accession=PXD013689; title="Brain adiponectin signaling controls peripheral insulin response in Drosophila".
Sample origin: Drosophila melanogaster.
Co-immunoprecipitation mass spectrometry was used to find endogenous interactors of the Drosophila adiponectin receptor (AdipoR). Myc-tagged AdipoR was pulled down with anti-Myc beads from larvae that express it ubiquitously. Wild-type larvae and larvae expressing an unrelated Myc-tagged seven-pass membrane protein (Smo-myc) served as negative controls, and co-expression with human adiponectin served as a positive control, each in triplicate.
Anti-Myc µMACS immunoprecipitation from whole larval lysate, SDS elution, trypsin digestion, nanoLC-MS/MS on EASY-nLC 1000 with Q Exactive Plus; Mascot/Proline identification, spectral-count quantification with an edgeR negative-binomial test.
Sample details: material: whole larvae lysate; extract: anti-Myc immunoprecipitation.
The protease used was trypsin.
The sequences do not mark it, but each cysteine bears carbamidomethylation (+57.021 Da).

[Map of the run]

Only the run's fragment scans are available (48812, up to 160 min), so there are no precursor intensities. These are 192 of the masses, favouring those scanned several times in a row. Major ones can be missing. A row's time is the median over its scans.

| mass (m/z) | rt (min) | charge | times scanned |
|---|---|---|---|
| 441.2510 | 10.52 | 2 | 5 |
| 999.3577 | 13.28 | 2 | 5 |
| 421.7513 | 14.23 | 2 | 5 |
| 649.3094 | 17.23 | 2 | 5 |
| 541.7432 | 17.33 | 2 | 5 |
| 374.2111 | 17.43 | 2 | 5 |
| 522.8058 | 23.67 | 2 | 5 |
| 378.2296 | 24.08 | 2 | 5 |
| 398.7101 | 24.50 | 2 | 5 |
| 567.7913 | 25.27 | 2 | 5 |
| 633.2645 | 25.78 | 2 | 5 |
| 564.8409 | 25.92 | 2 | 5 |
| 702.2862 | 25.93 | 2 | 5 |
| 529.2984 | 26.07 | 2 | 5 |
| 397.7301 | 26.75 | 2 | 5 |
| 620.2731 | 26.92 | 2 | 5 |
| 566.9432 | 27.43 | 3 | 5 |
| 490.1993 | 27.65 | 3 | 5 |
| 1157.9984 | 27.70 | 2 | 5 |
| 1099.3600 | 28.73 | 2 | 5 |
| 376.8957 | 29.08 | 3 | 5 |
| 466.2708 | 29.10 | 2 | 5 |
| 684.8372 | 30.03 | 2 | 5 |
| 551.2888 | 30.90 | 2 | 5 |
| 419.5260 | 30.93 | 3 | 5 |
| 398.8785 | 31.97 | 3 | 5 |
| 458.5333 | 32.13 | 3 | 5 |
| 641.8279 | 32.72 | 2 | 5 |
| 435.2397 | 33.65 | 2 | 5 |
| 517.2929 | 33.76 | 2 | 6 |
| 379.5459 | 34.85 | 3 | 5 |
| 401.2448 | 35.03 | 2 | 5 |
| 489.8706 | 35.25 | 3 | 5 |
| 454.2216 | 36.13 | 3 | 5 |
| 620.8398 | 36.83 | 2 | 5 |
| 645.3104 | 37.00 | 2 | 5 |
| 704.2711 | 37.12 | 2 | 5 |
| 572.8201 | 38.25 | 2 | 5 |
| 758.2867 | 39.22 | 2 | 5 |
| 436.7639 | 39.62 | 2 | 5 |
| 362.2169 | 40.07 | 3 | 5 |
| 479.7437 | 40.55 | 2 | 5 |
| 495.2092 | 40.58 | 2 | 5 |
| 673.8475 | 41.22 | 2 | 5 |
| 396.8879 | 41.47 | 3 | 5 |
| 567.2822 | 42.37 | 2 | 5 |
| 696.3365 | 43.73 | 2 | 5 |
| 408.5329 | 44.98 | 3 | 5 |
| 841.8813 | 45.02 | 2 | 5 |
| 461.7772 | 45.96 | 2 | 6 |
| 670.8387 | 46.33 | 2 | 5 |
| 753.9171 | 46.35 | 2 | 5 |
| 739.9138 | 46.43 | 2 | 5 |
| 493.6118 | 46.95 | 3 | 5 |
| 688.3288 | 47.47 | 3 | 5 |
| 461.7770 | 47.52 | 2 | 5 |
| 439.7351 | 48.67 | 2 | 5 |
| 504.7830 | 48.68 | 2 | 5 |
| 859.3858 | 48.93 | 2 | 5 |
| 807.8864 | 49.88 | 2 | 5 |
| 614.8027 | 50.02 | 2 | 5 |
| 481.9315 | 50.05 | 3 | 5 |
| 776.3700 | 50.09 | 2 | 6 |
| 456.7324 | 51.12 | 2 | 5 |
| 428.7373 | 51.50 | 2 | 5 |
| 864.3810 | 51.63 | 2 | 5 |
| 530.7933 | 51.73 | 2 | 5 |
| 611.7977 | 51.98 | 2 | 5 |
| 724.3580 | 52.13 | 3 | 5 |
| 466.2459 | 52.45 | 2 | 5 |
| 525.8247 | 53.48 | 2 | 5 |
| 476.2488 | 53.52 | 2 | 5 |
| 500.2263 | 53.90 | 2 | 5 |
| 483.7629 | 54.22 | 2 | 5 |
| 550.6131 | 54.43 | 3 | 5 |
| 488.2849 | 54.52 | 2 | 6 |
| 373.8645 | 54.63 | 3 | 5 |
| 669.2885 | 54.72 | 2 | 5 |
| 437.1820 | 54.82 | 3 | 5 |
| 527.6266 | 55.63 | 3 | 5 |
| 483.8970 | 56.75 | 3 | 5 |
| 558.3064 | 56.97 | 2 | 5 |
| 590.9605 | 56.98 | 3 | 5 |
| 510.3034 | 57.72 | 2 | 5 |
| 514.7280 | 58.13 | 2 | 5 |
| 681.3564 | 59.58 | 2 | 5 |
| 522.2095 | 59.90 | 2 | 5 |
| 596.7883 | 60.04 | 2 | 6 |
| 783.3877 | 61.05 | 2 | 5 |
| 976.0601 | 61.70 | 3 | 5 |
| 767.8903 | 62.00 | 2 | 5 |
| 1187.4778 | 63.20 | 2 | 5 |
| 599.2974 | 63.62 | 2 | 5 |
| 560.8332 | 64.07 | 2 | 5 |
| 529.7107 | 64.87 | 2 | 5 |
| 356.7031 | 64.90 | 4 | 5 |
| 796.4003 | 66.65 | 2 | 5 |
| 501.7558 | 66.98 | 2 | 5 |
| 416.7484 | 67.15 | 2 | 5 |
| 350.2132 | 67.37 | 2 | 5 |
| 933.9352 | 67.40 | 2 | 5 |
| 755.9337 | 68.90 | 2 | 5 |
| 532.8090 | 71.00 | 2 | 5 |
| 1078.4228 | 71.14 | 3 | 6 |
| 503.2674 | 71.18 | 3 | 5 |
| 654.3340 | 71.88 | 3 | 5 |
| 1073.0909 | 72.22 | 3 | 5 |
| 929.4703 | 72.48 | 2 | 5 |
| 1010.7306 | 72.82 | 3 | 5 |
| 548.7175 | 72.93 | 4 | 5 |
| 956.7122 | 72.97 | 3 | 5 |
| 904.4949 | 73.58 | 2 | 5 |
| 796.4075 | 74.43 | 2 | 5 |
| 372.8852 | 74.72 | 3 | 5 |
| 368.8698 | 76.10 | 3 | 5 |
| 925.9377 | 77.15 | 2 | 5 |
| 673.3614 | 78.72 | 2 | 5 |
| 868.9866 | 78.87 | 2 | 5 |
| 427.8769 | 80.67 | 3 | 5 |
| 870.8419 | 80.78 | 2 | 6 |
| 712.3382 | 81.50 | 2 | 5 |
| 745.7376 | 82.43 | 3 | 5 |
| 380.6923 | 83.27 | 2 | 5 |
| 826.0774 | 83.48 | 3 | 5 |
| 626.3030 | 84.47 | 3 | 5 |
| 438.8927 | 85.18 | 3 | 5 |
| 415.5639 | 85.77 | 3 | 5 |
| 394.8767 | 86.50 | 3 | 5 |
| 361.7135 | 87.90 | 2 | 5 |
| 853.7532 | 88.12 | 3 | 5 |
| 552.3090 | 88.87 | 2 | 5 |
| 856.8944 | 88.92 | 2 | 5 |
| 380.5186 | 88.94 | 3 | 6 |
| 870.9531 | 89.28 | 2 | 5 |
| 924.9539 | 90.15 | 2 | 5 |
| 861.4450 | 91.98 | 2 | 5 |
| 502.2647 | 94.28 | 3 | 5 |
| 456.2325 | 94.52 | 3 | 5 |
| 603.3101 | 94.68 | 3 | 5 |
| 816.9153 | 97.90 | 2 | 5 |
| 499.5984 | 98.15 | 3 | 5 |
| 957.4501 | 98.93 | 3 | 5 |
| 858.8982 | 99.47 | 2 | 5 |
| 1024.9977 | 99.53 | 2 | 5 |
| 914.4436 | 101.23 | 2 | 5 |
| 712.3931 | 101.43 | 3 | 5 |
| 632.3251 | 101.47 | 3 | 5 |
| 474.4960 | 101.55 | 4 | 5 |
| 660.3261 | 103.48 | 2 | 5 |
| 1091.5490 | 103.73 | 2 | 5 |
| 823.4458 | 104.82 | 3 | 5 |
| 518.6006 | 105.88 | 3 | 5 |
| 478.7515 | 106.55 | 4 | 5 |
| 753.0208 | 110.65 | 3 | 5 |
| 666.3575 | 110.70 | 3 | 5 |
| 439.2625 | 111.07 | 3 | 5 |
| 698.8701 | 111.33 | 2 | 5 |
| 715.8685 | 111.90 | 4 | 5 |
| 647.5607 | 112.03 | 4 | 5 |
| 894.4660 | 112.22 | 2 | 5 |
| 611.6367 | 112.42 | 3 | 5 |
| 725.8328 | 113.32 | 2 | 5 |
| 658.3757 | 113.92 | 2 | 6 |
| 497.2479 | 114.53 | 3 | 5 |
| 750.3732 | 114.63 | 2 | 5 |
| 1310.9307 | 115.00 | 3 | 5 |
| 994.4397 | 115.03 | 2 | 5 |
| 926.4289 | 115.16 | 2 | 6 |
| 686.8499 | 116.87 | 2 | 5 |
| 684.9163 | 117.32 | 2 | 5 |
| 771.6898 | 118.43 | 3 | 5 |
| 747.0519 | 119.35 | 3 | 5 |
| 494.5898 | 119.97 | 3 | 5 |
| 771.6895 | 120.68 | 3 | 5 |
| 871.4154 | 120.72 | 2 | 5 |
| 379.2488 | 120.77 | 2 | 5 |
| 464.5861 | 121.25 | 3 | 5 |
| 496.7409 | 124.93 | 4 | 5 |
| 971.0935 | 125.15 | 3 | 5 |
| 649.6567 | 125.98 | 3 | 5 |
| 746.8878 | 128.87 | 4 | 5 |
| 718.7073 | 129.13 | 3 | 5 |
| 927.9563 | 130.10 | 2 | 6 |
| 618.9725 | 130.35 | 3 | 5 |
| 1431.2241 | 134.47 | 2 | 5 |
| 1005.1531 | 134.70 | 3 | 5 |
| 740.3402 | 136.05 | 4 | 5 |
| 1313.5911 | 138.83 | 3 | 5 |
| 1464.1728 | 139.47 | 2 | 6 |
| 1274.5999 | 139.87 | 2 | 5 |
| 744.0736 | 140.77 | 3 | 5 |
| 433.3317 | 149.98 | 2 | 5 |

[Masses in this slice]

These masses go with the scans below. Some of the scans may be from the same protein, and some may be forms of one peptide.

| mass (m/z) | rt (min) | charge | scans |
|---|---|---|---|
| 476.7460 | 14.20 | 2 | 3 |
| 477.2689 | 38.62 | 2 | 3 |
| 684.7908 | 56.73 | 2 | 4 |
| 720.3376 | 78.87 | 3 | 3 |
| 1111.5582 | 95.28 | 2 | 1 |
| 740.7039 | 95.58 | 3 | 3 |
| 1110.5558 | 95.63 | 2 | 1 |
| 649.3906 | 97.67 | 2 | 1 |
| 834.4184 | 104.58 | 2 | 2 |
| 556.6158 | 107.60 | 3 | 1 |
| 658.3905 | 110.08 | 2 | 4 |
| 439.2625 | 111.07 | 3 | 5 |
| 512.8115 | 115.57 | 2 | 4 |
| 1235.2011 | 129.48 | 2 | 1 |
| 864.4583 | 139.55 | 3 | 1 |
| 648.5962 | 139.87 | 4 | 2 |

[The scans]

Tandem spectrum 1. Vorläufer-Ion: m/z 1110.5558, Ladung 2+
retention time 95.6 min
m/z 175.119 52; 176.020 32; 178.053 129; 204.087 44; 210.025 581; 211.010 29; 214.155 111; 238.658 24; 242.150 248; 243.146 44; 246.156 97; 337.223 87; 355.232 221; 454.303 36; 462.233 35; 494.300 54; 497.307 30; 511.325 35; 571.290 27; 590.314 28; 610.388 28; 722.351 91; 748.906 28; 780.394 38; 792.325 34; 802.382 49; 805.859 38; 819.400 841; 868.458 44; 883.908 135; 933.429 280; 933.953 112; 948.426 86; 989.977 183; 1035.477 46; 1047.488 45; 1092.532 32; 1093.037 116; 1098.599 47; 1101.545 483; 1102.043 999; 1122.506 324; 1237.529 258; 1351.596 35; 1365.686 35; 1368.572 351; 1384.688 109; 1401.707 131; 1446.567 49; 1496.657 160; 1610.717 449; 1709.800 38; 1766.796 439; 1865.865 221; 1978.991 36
Peaks accounted for:
1102.04,p-NH3²⁺
819.40,y7
1101.55,p-H2O²⁺
1610.72,y14
1766.80,y16
1368.57,y12
1122.51,y10
933.43,y17²⁺
1237.53,y11
242.15,b2
355.23,b3
1865.87,y17
989.98,y18²⁺
1496.66,y13
883.91,y16²⁺
1401.71,b13
214.16,a2
1384.69,b13-NH3
246.16,y2
722.35,y6
337.22,b3-H2O
948.43,y8
494.30,b5-NH3
175.12,y1
802.38,y7-NH3
1098.60,b10
1035.48,y9
243.15,NK internal
1709.80,y15
805.86,y14²⁺
1978.99,y18
454.30,b4
462.23,y4
511.33,b5
610.39,b6
Call: QLIVGVNKMDSSEPPYSEAR
Estimated confidence: high
From: Elongation factor 1-alpha 1 (eEF1alpha1, P08736)

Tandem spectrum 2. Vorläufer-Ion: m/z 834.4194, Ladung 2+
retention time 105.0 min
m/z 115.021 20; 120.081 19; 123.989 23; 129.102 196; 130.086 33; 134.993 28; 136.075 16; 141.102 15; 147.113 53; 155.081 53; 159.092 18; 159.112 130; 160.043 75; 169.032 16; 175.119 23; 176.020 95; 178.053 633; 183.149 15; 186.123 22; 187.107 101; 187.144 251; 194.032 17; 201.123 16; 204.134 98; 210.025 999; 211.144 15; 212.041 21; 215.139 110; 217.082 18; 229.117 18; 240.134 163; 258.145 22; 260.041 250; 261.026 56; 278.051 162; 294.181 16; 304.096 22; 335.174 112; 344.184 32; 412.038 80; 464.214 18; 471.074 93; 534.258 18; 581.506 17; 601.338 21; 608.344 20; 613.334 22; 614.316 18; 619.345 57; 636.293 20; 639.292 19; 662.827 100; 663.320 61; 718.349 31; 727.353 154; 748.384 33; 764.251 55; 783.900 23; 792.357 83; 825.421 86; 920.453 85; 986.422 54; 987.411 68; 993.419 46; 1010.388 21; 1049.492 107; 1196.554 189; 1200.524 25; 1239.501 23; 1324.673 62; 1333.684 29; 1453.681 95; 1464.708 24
Peaks accounted for:
187.14,a2
129.10,y1-H2O
1196.55,y10
727.35,y12²⁺
335.17,y3
215.14,b2
1049.49,y9
187.11,y2-NH3
662.83,y11²⁺
204.13,y2
1453.68,y12
825.42,p-H2O²⁺
920.45,y8
792.36,y7
1324.67,y11
663.32,y6
619.35,b5
147.11,y1
130.09,y1-NH3
748.38,b6
344.18,b3
718.35,y12-H2O²⁺
1333.68,b11
1464.71,b12
783.90,y13²⁺
186.12,y2-H2O
601.34,b5-H2O
120.08,imm F
534.26,EKFE internal
464.21,y4
Call: TIEKFEKEAQEMGK
Estimated confidence: high
From: Elongation factor 1-alpha 1 (eEF1alpha1, P08736) (or a close relative)

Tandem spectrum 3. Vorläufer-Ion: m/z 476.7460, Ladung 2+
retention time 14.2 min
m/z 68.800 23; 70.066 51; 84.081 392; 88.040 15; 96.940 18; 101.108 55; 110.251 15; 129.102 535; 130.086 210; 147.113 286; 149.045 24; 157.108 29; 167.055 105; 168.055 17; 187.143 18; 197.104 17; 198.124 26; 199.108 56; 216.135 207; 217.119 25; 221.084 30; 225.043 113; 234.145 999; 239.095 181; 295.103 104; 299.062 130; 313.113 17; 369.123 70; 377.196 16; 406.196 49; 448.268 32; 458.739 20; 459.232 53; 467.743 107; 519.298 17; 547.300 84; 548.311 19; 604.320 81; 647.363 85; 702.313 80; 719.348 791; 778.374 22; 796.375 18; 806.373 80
Peaks accounted for:
234.15,y2
719.35,b7
129.10,y1-H2O
84.08,imm K-NH3
147.11,y1
130.09,y1-NH3
216.14,y2-H2O
467.74,p-H2O²⁺
547.30,b5
604.32,b6
806.37,b8
702.31,b7-NH3
101.11,imm K
459.23,b4-NH3
406.20,y4
217.12,y2-NH3
778.37,y8-H2O
796.38,y8
197.10,b2-NH3
377.20,b3
88.04,imm D
Call: RGYVAGDSK
Estimated confidence: high
From: Elongation factor 1-alpha 1 (eEF1alpha1, P08736) (or a close relative)

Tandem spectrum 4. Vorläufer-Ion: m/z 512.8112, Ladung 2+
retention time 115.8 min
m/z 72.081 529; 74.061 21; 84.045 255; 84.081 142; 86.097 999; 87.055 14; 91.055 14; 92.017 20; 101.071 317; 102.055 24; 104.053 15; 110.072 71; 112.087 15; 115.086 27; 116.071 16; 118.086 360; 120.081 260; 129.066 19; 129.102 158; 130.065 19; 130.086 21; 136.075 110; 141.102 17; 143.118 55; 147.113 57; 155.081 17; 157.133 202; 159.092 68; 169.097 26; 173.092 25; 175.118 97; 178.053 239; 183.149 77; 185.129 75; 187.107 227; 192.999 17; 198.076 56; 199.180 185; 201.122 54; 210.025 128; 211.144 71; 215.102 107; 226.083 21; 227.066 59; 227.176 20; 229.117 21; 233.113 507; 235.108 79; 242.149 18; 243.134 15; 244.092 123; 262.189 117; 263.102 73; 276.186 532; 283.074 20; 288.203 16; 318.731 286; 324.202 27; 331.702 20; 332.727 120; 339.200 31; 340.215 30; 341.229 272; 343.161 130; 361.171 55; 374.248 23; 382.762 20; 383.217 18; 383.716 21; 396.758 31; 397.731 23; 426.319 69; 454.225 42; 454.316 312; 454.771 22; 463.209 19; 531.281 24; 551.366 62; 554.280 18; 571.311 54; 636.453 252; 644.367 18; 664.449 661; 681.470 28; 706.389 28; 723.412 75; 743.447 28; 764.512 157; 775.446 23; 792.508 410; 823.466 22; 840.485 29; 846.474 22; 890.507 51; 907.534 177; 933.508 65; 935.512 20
Peaks accounted for:
86.10,imm L/I
664.45,b6
276.19,b5²⁺
72.08,imm V
233.11,y2
792.51,b7
118.09,y1
101.07,imm Q
454.32,b4
341.23,b3
84.05,imm Q-NH3
636.45,a6
157.13,a2
907.53,b8
764.51,a7
343.16,y3-H2O
244.09,QD internal
332.73,b6²⁺
215.10,y2-H2O
183.15,LP-CO internal
185.13,b2
211.14,LP internal
426.32,a4
551.37,b5
361.17,y3
571.31,y5
890.51,b8-NH3
339.20,PLQ internal
396.76,b7²⁺
840.49,y7
324.20,b3-NH3
823.47,y7-NH3
554.28,y5-NH3
242.15,LQ internal
112.09,imm R-NH3
Call: ALRLPLQDV
Estimated confidence: high
From: Elongation factor 1-alpha 1 (eEF1alpha1, P08736)

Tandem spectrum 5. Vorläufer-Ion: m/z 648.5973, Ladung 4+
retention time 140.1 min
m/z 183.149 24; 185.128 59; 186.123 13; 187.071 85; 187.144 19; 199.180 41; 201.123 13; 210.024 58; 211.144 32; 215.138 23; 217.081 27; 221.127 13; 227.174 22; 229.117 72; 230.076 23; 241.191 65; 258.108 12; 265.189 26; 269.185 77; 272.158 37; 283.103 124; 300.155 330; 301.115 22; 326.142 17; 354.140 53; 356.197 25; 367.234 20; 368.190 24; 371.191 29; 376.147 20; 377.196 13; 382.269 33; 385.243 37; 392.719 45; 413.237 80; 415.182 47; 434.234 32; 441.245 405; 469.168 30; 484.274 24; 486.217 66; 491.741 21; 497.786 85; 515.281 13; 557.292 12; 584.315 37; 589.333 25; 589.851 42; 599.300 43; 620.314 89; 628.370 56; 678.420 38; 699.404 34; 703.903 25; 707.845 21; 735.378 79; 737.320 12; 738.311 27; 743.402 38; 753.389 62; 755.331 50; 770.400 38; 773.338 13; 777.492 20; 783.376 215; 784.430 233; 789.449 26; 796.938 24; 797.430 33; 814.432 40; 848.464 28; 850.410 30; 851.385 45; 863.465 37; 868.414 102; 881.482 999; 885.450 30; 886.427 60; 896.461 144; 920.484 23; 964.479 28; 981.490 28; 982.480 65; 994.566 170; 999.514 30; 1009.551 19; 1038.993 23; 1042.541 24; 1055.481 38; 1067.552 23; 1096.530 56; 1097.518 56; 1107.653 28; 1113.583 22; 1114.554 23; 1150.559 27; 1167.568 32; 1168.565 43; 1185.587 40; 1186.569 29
Peaks accounted for:
881.48,y8
441.25,y8²⁺
300.16,IDA internal
784.43,y7
994.57,y9
283.10,b3-H2O
868.41,b9-H2O
187.07,b2
497.79,y9²⁺
413.24,LIDA internal
229.12,ID internal
982.48,b10-NH3
886.43,b9
185.13,AL internal
1096.53,b11-H2O
1097.52,b11-NH3
354.14,b4-H2O
755.33,b8-H2O
415.18,DALD internal
392.72,y7²⁺
1168.57,b12-H2O+i
589.85,y11²⁺
199.18,LI-CO internal
1185.59,b12
863.47,y8-H2O
211.14,LP internal
1167.57,b12-H2O
469.17,b5-H2O
999.51,b10
371.19,ALDA internal
1107.65,y10
981.49,b10-H2O
217.08,TD internal
703.90,y13²⁺
183.15,LP-CO internal
796.94,y15²⁺
215.14,TL internal
227.17,LI internal
301.12,b3
491.74,b10-NH3²⁺
187.14,TL-CO internal
201.12,ID-CO internal
773.34,b8
186.12,GK internal
Call: EGNADGKTLIDALDAILPPARPTDK
Estimated confidence: high
From: Elongation factor 1-alpha 1 (eEF1alpha1, P08736)

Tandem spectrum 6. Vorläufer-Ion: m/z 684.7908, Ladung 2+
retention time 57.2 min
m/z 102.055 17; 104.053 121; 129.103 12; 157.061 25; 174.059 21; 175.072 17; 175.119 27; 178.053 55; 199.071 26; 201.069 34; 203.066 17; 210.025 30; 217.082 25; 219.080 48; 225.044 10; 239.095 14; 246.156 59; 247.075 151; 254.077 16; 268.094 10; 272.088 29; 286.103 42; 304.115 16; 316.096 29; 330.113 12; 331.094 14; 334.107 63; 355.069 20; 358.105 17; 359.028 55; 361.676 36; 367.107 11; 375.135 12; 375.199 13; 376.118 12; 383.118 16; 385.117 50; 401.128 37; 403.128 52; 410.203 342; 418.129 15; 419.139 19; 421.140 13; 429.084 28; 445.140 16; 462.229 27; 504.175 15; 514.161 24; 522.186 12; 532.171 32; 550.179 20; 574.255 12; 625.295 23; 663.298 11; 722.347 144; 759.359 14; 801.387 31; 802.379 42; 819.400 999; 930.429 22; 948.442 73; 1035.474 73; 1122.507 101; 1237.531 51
Compared with scan 1, the neutral mass is about 851.53 Da lighter. Shared peaks include that scan's y2, y4, y6, y7, y8, y9, y10 and y11. Shifted by that mass: scan 1's b10 to 247.08 (b2 here), b13 to 550.18 (b5 here).
Peaks accounted for:
819.40,y7
410.20,y7²⁺
247.08,b2
722.35,y6
104.05,imm M
1122.51,y10
948.44,y8
1035.47,y9
334.11,b3
246.16,y2
403.13,b4-H2O
1237.53,y11
219.08,a2
802.38,y7-NH3
286.10,SSE-H2O internal
361.68,y6²⁺
532.17,b5-H2O
801.39,y7-H2O
316.10,b3-H2O
175.12,y1
462.23,y4
199.07,SE-H2O internal
157.06,SS-H2O internal
217.08,SE internal
625.30,y5
930.43,y8-H2O
550.18,b5
419.14,DSSE internal
175.07,SS internal
203.07,DS internal
102.06,imm E
304.12,SSE internal
421.14,b4
375.20,y3
522.19,a5
Call: MDSSEPPYSEAR
Estimated confidence: high
From: Elongation factor 1-alpha 1 (eEF1alpha1, P08736)

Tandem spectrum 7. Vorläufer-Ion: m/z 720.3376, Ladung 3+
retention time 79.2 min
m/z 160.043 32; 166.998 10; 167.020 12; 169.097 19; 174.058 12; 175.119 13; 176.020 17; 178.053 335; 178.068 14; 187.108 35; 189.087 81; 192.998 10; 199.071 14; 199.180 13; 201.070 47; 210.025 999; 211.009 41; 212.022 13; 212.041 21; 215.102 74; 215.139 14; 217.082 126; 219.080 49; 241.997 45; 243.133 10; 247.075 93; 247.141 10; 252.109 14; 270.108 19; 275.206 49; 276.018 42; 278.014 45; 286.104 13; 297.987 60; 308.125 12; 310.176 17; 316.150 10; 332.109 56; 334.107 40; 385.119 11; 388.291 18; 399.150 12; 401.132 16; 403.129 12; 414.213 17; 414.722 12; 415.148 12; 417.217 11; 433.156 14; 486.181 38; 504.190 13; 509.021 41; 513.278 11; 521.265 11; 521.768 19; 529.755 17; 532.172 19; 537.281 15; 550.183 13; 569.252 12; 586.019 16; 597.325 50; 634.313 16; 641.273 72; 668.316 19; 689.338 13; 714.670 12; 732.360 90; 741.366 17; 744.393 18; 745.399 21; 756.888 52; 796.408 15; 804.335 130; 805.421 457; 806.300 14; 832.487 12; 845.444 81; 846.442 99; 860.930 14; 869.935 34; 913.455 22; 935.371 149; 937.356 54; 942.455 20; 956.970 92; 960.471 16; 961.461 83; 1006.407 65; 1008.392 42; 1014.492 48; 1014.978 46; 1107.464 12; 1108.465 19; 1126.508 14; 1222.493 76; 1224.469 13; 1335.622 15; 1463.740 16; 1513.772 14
Relative to scan 6, this peptide measures about 790.42 Da heavier. Shared peaks include scan 6's b2, b3 and b5. Shifted by that mass, divided by the ion's charge: that scan's y6²⁺ to 756.89 (y12²⁺ here), y7²⁺ to 805.42 (y13²⁺ here).
Peaks accounted for:
805.42,y13²⁺
247.08,b2
956.97,y16²⁺
756.89,y12²⁺
275.21,y2
219.08,a2
1014.49,y17²⁺
334.11,b3
869.94,y14²⁺
913.46,y15²⁺
532.17,b5-H2O
388.29,y3
796.41,y13-H2O²⁺
860.93,y14-H2O²⁺
550.18,b5
403.13,b4-H2O
714.67,p-NH3³⁺
Call: MDSSEPPYSEARYEEIKK
Estimated confidence: fairly high
From: Elongation factor 1-alpha 1 (eEF1alpha1, P08736)

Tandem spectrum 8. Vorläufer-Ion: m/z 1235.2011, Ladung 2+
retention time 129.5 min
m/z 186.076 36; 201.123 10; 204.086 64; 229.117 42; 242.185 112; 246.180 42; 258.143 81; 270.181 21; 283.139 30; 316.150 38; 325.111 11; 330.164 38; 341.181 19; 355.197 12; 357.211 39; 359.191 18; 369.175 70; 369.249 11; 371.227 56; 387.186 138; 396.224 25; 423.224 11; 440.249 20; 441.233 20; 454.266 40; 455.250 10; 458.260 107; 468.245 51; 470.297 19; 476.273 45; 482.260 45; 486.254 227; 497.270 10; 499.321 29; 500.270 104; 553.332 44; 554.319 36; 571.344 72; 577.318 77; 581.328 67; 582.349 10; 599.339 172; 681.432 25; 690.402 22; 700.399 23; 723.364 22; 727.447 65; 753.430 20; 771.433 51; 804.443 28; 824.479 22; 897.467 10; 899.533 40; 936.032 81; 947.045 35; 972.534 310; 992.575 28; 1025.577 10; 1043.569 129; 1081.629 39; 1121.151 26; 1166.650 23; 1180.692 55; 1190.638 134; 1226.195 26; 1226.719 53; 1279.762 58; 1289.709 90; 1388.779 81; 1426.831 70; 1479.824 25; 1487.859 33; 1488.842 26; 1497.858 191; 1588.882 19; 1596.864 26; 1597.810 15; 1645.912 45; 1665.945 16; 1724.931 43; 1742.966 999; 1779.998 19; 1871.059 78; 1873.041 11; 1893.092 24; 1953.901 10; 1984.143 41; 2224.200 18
Peaks accounted for:
1742.97,y17
972.53,y9
486.25,b5
1497.86,b15
599.34,b6
387.19,b4
1190.64,y11
1043.57,y10
242.19,LK internal
458.26,y4-H2O
1289.71,y12
1388.78,y13
258.14,TGV internal
936.03,y18²⁺
1871.06,y18
577.32,y5
571.34,a6
1426.83,b14
369.18,b4-H2O
581.33,b6-H2O
1279.76,b13
371.23,TGVL internal
1180.69,b12
468.25,b5-H2O
476.27,y4
1645.91,y16
553.33,PGTVVV internal
229.12,b2
246.18,y2
1984.14,y19
454.27,PGTVV internal
357.21,y3-H2O
1081.63,b11
330.16,b3
947.05,b19²⁺
1487.86,y14
283.14,PAN internal
804.44,y7
992.58,y19²⁺
1226.20,p-H2O²⁺
1121.15,y22²⁺
396.22,PANI internal
1893.09,b19
824.48,b8
690.40,y6
270.18,GVL internal
1780.00,b18
1588.88,y15
359.19,a4
2224.20,b22
1665.95,b17
355.20,PGTV internal
201.12,a2
497.27,PANIT internal
Call: VETGVLKPGTVVVFAPANITTEVK
Estimated confidence: high
From: Elongation factor 1-alpha 1 (eEF1alpha1, P08736)

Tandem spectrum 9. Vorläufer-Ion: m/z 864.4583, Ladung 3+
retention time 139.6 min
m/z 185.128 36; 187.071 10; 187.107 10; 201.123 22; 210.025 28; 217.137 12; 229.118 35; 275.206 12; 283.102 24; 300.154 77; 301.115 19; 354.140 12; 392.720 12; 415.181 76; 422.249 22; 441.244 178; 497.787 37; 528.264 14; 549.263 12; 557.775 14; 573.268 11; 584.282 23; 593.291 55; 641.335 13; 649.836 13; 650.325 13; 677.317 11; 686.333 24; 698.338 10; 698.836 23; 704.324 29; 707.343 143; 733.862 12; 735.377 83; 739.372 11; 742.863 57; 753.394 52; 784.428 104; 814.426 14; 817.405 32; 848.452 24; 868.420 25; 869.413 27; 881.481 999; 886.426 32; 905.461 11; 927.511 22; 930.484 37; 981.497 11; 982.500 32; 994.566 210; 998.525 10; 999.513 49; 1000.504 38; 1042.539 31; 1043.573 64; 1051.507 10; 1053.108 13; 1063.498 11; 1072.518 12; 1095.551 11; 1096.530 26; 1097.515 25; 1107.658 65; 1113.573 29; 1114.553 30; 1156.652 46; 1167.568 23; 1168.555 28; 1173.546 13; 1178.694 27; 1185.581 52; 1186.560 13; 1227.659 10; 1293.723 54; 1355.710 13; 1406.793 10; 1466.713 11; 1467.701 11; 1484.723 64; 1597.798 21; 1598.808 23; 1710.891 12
Same neutral mass as scan 5, at another charge. Recurring here: scan 5's b12, y7, y7²⁺, y8, y8²⁺, y9, y9²⁺ and y10.
Peaks accounted for:
881.48,y8
994.57,y9
441.24,y8²⁺
707.34,b14²⁺
784.43,y7
300.15,IDA internal
415.18,DALD internal
1107.66,y10
1484.72,b15
742.86,b15²⁺
593.29,b12²⁺
1293.72,y12
1185.58,b12
999.51,b10
497.79,y9²⁺
185.13,AL internal
229.12,ID internal
886.43,b9
982.50,b10-NH3
1114.55,b11
1168.56,b12-NH3
869.41,b9-NH3
1178.69,y11
1096.53,b11-H2O
868.42,b9-H2O
1097.52,b11-NH3
283.10,b3-H2O
584.28,b12-H2O²⁺
698.84,b14-NH3²⁺
1598.81,b16+i
1167.57,b12-H2O
201.12,ID-CO internal
422.25,PPAR internal
1597.80,b16
301.12,b3
557.78,b11²⁺
649.84,b13²⁺
1053.11,y20²⁺
392.72,y7²⁺
1710.89,b17
549.26,b11-NH3²⁺
354.14,b4-H2O
733.86,b15-H2O²⁺
1467.70,b15-NH3
981.50,b10-H2O
1466.71,b15-H2O
1406.79,y13
698.34,b14-H2O²⁺
187.07,b2
Call: EGNADGKTLIDALDAILPPARPTDK
Estimated confidence: high
From: Elongation factor 1-alpha 1 (eEF1alpha1, P08736)

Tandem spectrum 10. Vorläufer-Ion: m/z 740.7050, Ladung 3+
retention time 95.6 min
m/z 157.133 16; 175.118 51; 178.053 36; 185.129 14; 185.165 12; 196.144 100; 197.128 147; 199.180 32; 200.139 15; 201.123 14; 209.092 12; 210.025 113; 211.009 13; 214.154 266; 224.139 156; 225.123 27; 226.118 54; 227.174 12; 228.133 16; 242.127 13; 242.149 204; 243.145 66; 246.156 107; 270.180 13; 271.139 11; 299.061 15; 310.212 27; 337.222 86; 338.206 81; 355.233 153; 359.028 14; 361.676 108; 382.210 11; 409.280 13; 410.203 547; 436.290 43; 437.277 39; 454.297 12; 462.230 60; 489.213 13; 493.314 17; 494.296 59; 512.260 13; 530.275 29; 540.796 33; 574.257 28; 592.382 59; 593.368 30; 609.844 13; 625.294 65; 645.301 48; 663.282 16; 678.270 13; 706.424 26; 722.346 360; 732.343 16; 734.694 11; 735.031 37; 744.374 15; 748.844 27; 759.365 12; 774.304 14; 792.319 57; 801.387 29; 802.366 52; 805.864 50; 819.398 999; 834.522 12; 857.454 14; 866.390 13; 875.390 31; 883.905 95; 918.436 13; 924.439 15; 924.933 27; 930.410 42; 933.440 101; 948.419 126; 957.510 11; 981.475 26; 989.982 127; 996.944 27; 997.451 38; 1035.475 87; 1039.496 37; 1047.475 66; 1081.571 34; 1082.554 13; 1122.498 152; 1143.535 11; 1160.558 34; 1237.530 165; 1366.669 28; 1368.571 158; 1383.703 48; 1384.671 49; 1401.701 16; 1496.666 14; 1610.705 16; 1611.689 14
Same neutral mass as scan 1, in a different charge state and at about the same time. The peaks in common include scan 1's y11, y12, y13, y14, y14²⁺, y16²⁺, y17²⁺ and y18²⁺.
Peaks accounted for:
819.40,y7
410.20,y7²⁺
722.35,y6
214.15,a2
242.15,b2
1237.53,y11
1368.57,y12
224.14,b2-H2O
355.23,b3
1122.50,y10
989.98,y18²⁺
361.68,y6²⁺
246.16,y2
933.44,y17²⁺
883.91,y16²⁺
1035.48,y9
337.22,b3-H2O
338.21,b3-NH3
243.15,NK internal
625.29,y5
462.23,y4
494.30,b5-NH3
592.38,b6-H2O
802.37,y7-NH3
175.12,y1
805.86,y14²⁺
1384.67,b13-NH3
1383.70,b13-H2O
436.29,b4-H2O
437.28,b4-NH3
735.03,p-NH3³⁺
1081.57,b10-NH3
540.80,b10-H2O²⁺
199.18,LI-CO internal
875.39,y16-NH3²⁺
593.37,b6-NH3
801.39,y7-H2O
225.12,b2-NH3
748.84,y13²⁺
924.93,y17-H2O²⁺+i
706.42,b7-H2O
493.31,b5-H2O
1610.71,y14
1401.70,b13
924.44,y17-H2O²⁺
1496.67,y13
270.18,IVG internal
489.21,NKMD internal
834.52,b8-H2O
227.17,LI internal
454.30,b4
271.14,GVN internal
734.69,p-H2O³⁺
Call: QLIVGVNKMDSSEPPYSEAR
Estimated confidence: high
From: Elongation factor 1-alpha 1 (eEF1alpha1, P08736)

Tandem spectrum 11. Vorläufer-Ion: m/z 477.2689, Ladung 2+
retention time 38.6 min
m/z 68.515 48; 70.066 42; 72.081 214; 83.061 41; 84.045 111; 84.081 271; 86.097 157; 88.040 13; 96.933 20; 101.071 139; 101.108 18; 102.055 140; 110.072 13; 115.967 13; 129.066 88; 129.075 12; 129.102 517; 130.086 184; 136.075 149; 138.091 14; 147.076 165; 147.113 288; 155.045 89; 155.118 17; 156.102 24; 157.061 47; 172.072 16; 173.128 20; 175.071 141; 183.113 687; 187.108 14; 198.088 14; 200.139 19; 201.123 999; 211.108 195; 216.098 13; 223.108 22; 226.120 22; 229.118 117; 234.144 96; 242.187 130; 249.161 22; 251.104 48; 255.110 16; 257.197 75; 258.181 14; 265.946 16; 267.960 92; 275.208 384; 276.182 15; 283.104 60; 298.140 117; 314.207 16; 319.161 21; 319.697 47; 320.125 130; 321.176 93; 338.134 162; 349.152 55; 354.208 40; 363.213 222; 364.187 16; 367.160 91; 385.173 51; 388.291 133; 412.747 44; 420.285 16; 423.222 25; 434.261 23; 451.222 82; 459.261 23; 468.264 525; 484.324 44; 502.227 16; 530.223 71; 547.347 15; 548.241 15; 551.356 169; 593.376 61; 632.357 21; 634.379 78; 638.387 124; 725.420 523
Peaks accounted for:
201.12,a2
468.26,p-H2O²⁺
725.42,y6
129.10,y1-H2O
275.21,y2
147.11,y1
84.08,imm K-NH3
363.21,y6²⁺
72.08,imm V
211.11,b2-H2O
130.09,y1-NH3
551.36,y4
147.08,SS-CO internal
338.13,SSY internal
86.10,imm L/I
136.08,imm Y
175.07,SS internal
102.06,a1
388.29,y3
320.13,SSY-H2O internal
242.19,IK internal
638.39,y5
229.12,b2
298.14,b3-H2O
84.05,imm E-H2O
257.20,y2-H2O
385.17,b4-H2O
251.10,SY internal
157.06,SS-H2O internal
319.70,y5²⁺
412.75,y7²⁺
354.21,y6-H2O²⁺
223.11,SY-CO internal
101.11,imm K
364.19,SYI internal
276.18,y4²⁺
548.24,b5-H2O
187.11,VS internal
258.18,y2-NH3
Call: EVSSYIKK
Estimated confidence: high
From: Elongation factor 1-alpha 1 (eEF1alpha1, P08736) (or a close relative)

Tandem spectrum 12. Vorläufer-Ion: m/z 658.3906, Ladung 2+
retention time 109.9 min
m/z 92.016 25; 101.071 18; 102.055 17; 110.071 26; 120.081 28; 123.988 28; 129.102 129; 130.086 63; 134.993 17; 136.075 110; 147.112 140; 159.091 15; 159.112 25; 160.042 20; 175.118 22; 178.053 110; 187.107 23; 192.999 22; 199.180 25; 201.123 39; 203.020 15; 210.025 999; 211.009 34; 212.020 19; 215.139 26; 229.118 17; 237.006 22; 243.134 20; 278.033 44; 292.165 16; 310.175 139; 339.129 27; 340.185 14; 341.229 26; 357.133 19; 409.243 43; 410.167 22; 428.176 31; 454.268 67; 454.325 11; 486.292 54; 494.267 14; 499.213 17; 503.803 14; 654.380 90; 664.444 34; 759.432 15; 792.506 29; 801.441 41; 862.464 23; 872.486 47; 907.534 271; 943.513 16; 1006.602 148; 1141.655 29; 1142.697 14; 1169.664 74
Compared with scan 4, the neutral mass is about 291.16 Da heavier. Recurring here: scan 4's b3, b6, b7 and b8. Shifted by that mass: scan 4's y1 to 409.24 (y3 here), y5 to 862.46 (y7 here).
Peaks accounted for:
907.53,b8
1006.60,b9
147.11,y1
310.18,y2
129.10,y1-H2O
136.08,imm Y
1169.66,b10
454.27,b8²⁺
130.09,y1-NH3
409.24,y3
664.44,b6
792.51,b7
341.23,b3
862.46,y7
101.07,imm Q
292.17,y2-H2O
503.80,b9²⁺
Call: ALRLPLQDVYK
Estimated confidence: high
From: Elongation factor 1-alpha 1 (eEF1alpha1, P08736)

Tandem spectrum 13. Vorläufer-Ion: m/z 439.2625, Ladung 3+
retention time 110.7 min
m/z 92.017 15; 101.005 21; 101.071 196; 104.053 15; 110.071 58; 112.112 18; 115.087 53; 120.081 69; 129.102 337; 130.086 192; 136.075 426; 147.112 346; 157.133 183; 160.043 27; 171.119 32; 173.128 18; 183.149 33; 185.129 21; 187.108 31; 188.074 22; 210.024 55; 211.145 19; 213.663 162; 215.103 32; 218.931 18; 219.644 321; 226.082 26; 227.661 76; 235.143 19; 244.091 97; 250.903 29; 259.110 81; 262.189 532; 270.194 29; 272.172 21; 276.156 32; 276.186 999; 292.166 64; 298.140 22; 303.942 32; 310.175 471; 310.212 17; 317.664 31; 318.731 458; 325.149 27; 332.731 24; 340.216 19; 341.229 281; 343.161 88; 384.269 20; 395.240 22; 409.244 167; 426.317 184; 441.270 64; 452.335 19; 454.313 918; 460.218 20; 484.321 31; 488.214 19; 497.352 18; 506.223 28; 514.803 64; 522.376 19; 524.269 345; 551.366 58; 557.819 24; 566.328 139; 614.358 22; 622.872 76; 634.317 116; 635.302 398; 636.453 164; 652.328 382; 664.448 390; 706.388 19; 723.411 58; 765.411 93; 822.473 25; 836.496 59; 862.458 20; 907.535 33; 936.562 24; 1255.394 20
Same neutral mass as scan 12, in a different charge state. The peaks in common include that scan's b3, b6, b8, y1, y2, y3 and y7.
Peaks accounted for:
276.19,b5²⁺
454.31,b4
310.18,y2
136.08,imm Y
635.30,y5-NH3
664.45,b6
652.33,y5
147.11,y1
524.27,y4
129.10,y1-H2O
341.23,b3
101.07,imm Q
130.09,y1-NH3
426.32,a4
157.13,a2
409.24,y3
636.45,a6
566.33,y9²⁺
634.32,y5-H2O
244.09,QD internal
765.41,y6
343.16,QDV internal
622.87,y10²⁺
227.66,b4²⁺
292.17,y2-H2O
551.37,b5
907.54,b8
183.15,LP-CO internal
171.12,b3²⁺
215.10,DV internal
187.11,DV-CO internal
317.66,y5-H2O²⁺
270.19,LR internal
506.22,QDVY internal
557.82,y9-NH3²⁺
332.73,b6²⁺
614.36,y10-NH3²⁺
185.13,b2
862.46,y7
211.15,LP internal
Call: ALRLPLQDVYK
Estimated confidence: high
From: Elongation factor 1-alpha 1 (eEF1alpha1, P08736)

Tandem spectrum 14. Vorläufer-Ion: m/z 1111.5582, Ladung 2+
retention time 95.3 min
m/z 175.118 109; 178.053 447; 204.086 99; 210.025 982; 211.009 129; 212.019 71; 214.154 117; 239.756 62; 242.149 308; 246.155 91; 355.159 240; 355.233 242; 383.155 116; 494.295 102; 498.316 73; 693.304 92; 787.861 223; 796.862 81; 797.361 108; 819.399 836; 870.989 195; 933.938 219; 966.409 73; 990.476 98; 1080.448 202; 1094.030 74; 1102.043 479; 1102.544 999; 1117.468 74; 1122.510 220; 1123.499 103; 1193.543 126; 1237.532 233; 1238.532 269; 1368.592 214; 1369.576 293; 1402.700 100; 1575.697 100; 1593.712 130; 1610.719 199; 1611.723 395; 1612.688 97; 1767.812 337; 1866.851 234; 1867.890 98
Peaks accounted for:
1102.54,p-NH3²⁺
819.40,y7
1102.04,p-H2O²⁺
1611.72,y14
1767.81,y16
242.15,b2
1238.53,y11+i
355.23,b3
1866.85,y17
1237.53,y11
1122.51,y10
933.94,y17²⁺
1368.59,y12
1593.71,y14-H2O
214.15,a2
175.12,y1
797.36,y14-H2O²⁺
494.30,b5-NH3
1402.70,b13
990.48,y18²⁺
246.16,y2
Call: QLIVGVN[Deamidated]KMDSSEPPYSEAR picked at isotope +1
Estimated confidence: fairly high
From: Elongation factor 1-alpha 1 (eEF1alpha1, P08736)

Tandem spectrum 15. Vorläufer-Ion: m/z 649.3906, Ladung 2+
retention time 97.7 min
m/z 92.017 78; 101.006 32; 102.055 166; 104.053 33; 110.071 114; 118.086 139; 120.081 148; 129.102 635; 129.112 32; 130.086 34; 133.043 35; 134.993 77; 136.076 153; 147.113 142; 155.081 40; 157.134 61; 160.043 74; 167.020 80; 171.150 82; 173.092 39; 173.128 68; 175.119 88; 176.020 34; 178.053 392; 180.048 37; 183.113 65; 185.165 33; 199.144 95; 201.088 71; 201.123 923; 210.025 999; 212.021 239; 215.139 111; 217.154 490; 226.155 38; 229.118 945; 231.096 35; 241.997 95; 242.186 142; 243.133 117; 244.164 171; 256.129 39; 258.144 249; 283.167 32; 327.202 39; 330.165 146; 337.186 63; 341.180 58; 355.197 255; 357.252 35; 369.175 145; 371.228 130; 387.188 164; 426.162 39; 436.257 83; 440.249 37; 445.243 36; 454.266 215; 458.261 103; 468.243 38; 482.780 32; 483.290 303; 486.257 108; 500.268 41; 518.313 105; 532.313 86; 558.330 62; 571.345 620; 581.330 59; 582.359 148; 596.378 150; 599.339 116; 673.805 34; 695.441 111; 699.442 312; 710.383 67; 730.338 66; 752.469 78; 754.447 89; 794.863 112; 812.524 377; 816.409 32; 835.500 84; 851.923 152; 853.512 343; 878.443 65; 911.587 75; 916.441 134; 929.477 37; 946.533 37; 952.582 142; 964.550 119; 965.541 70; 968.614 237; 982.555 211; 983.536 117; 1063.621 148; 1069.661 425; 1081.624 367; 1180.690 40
Compared with scan 8, this peptide measures about 1171.62 Da lighter. Shared peaks include scan 8's b2, b3, b4, b5, b6, b11 and b12. Shifted by that mass: that scan's y12 to 118.09 (y1 here), y13 to 217.15 (y2 here), y17 to 571.35 (y6 here), y18 to 699.44 (y7 here), y19 to 812.52 (y8 here).
Peaks accounted for:
229.12,b2
201.12,a2
571.35,y6
217.15,y2
1069.66,y11
812.52,y8
1081.62,b11
699.44,y7
355.20,PGTV internal
258.14,TGV internal
968.61,y10
454.27,PGTVV internal
982.56,b10
102.06,imm E
387.19,b4
1063.62,b11-H2O
330.17,b3
369.18,b4-H2O
242.19,LK internal
118.09,y1
371.23,TGVL internal
964.55,b10-H2O
599.34,b6
486.26,b5
458.26,a5
199.14,y2-H2O
532.31,b11-H2O²⁺
911.59,y9
581.33,b6-H2O
1180.69,b12
155.08,PG internal
256.13,PGT internal
468.24,b5-H2O
226.16,KP internal
231.10,ET internal
482.78,b10-H2O²⁺
Call: VETGVLKPGTVVV
Estimated confidence: high
From: Elongation factor 1-alpha 1 (eEF1alpha1, P08736)

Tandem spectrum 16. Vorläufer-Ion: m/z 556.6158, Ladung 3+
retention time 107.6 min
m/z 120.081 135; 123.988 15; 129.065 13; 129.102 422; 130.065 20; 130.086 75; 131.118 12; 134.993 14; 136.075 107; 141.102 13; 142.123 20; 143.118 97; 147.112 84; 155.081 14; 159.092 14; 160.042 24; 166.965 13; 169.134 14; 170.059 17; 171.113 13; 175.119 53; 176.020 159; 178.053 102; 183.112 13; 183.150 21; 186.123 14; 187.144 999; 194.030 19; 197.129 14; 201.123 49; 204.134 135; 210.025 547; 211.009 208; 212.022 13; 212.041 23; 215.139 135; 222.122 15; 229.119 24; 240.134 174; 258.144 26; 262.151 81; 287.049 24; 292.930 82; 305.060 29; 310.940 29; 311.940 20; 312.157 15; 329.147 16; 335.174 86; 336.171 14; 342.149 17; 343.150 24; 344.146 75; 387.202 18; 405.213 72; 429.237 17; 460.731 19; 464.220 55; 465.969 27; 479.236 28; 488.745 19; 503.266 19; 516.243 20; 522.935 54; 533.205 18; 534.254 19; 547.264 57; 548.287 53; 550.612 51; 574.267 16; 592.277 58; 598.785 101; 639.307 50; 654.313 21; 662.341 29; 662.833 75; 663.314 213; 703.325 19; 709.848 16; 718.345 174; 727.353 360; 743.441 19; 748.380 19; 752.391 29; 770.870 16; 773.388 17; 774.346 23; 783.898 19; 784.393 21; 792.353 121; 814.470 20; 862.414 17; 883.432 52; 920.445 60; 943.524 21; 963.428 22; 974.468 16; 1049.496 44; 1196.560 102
Same neutral mass as scan 2, in a different charge state, but 3 min later. The peaks in common include that scan's y6, y7, y8, y9, y10, y11²⁺, y12²⁺ and y13²⁺.
Peaks accounted for:
187.14,a2
129.10,y1-H2O
727.35,y12²⁺
663.31,y6
718.35,y12-H2O²⁺
240.13,EK-H2O internal
120.08,imm F
215.14,b2
204.13,y2
792.35,y7
1196.56,y10
598.79,y10²⁺
335.17,y3
147.11,y1
662.83,y11²⁺
130.09,y1-NH3
405.21,EKF internal
920.45,y8
592.28,y5
464.22,y4
522.94,y13³⁺
550.61,p-H2O³⁺
1049.50,y9
258.14,EK internal
774.35,y7-H2O
784.39,y13²⁺+i
654.31,y11-NH3²⁺
516.24,y9-H2O²⁺
783.90,y13²⁺
748.38,b6
503.27,b8²⁺
534.25,EKFE internal
460.73,y8²⁺
387.20,EKF-H2O internal
329.15,EAQ internal
574.27,y5-H2O
186.12,y2-H2O
197.13,b2-H2O
Call: TIEKFEKEAQEMGK
Estimated confidence: high
From: Elongation factor 1-alpha 1 (eEF1alpha1, P08736) (or a close relative)

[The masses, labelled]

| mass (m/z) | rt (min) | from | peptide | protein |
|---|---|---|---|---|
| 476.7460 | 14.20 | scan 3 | RGYVAGDSK | eEF1alpha1 (or a close relative) |
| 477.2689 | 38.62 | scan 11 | EVSSYIKK | eEF1alpha1 (or a close relative) |
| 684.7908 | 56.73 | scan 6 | MDSSEPPYSEAR | eEF1alpha1 |
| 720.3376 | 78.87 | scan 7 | MDSSEPPYSEARYEEIKK | eEF1alpha1 |
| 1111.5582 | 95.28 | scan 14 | QLIVGVN[Deamidated]KMDSSEPPYSEAR picked at isotope +1 | eEF1alpha1 |
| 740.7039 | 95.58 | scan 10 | QLIVGVNKMDSSEPPYSEAR | eEF1alpha1 |
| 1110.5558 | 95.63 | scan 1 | QLIVGVNKMDSSEPPYSEAR | eEF1alpha1 |
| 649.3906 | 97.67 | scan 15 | VETGVLKPGTVVV | eEF1alpha1 |
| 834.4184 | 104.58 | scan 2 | TIEKFEKEAQEMGK | eEF1alpha1 (or a close relative) |
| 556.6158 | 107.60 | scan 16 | TIEKFEKEAQEMGK | eEF1alpha1 (or a close relative) |
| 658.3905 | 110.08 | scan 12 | ALRLPLQDVYK | eEF1alpha1 |
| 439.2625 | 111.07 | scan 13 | ALRLPLQDVYK | eEF1alpha1 |
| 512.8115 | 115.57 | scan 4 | ALRLPLQDV | eEF1alpha1 |
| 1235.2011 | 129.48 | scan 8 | VETGVLKPGTVVVFAPANITTEVK | eEF1alpha1 |
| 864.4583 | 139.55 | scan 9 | EGNADGKTLIDALDAILPPARPTDK | eEF1alpha1 |
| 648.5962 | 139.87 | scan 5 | EGNADGKTLIDALDAILPPARPTDK | eEF1alpha1 |

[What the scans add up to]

- Scans 1, 2, 3, 4, 5, 6, 7, 8, 9, 10, 11, 12, 13, 14, 15 and 16: 11 peptides of Elongation factor 1-alpha 1 (eEF1alpha1, P08736). These scans cover residues 38-51, 147-180, 220-255, 267-290 and 322-330 of its 463 residues. 3 of the peptides could also come from a close relative.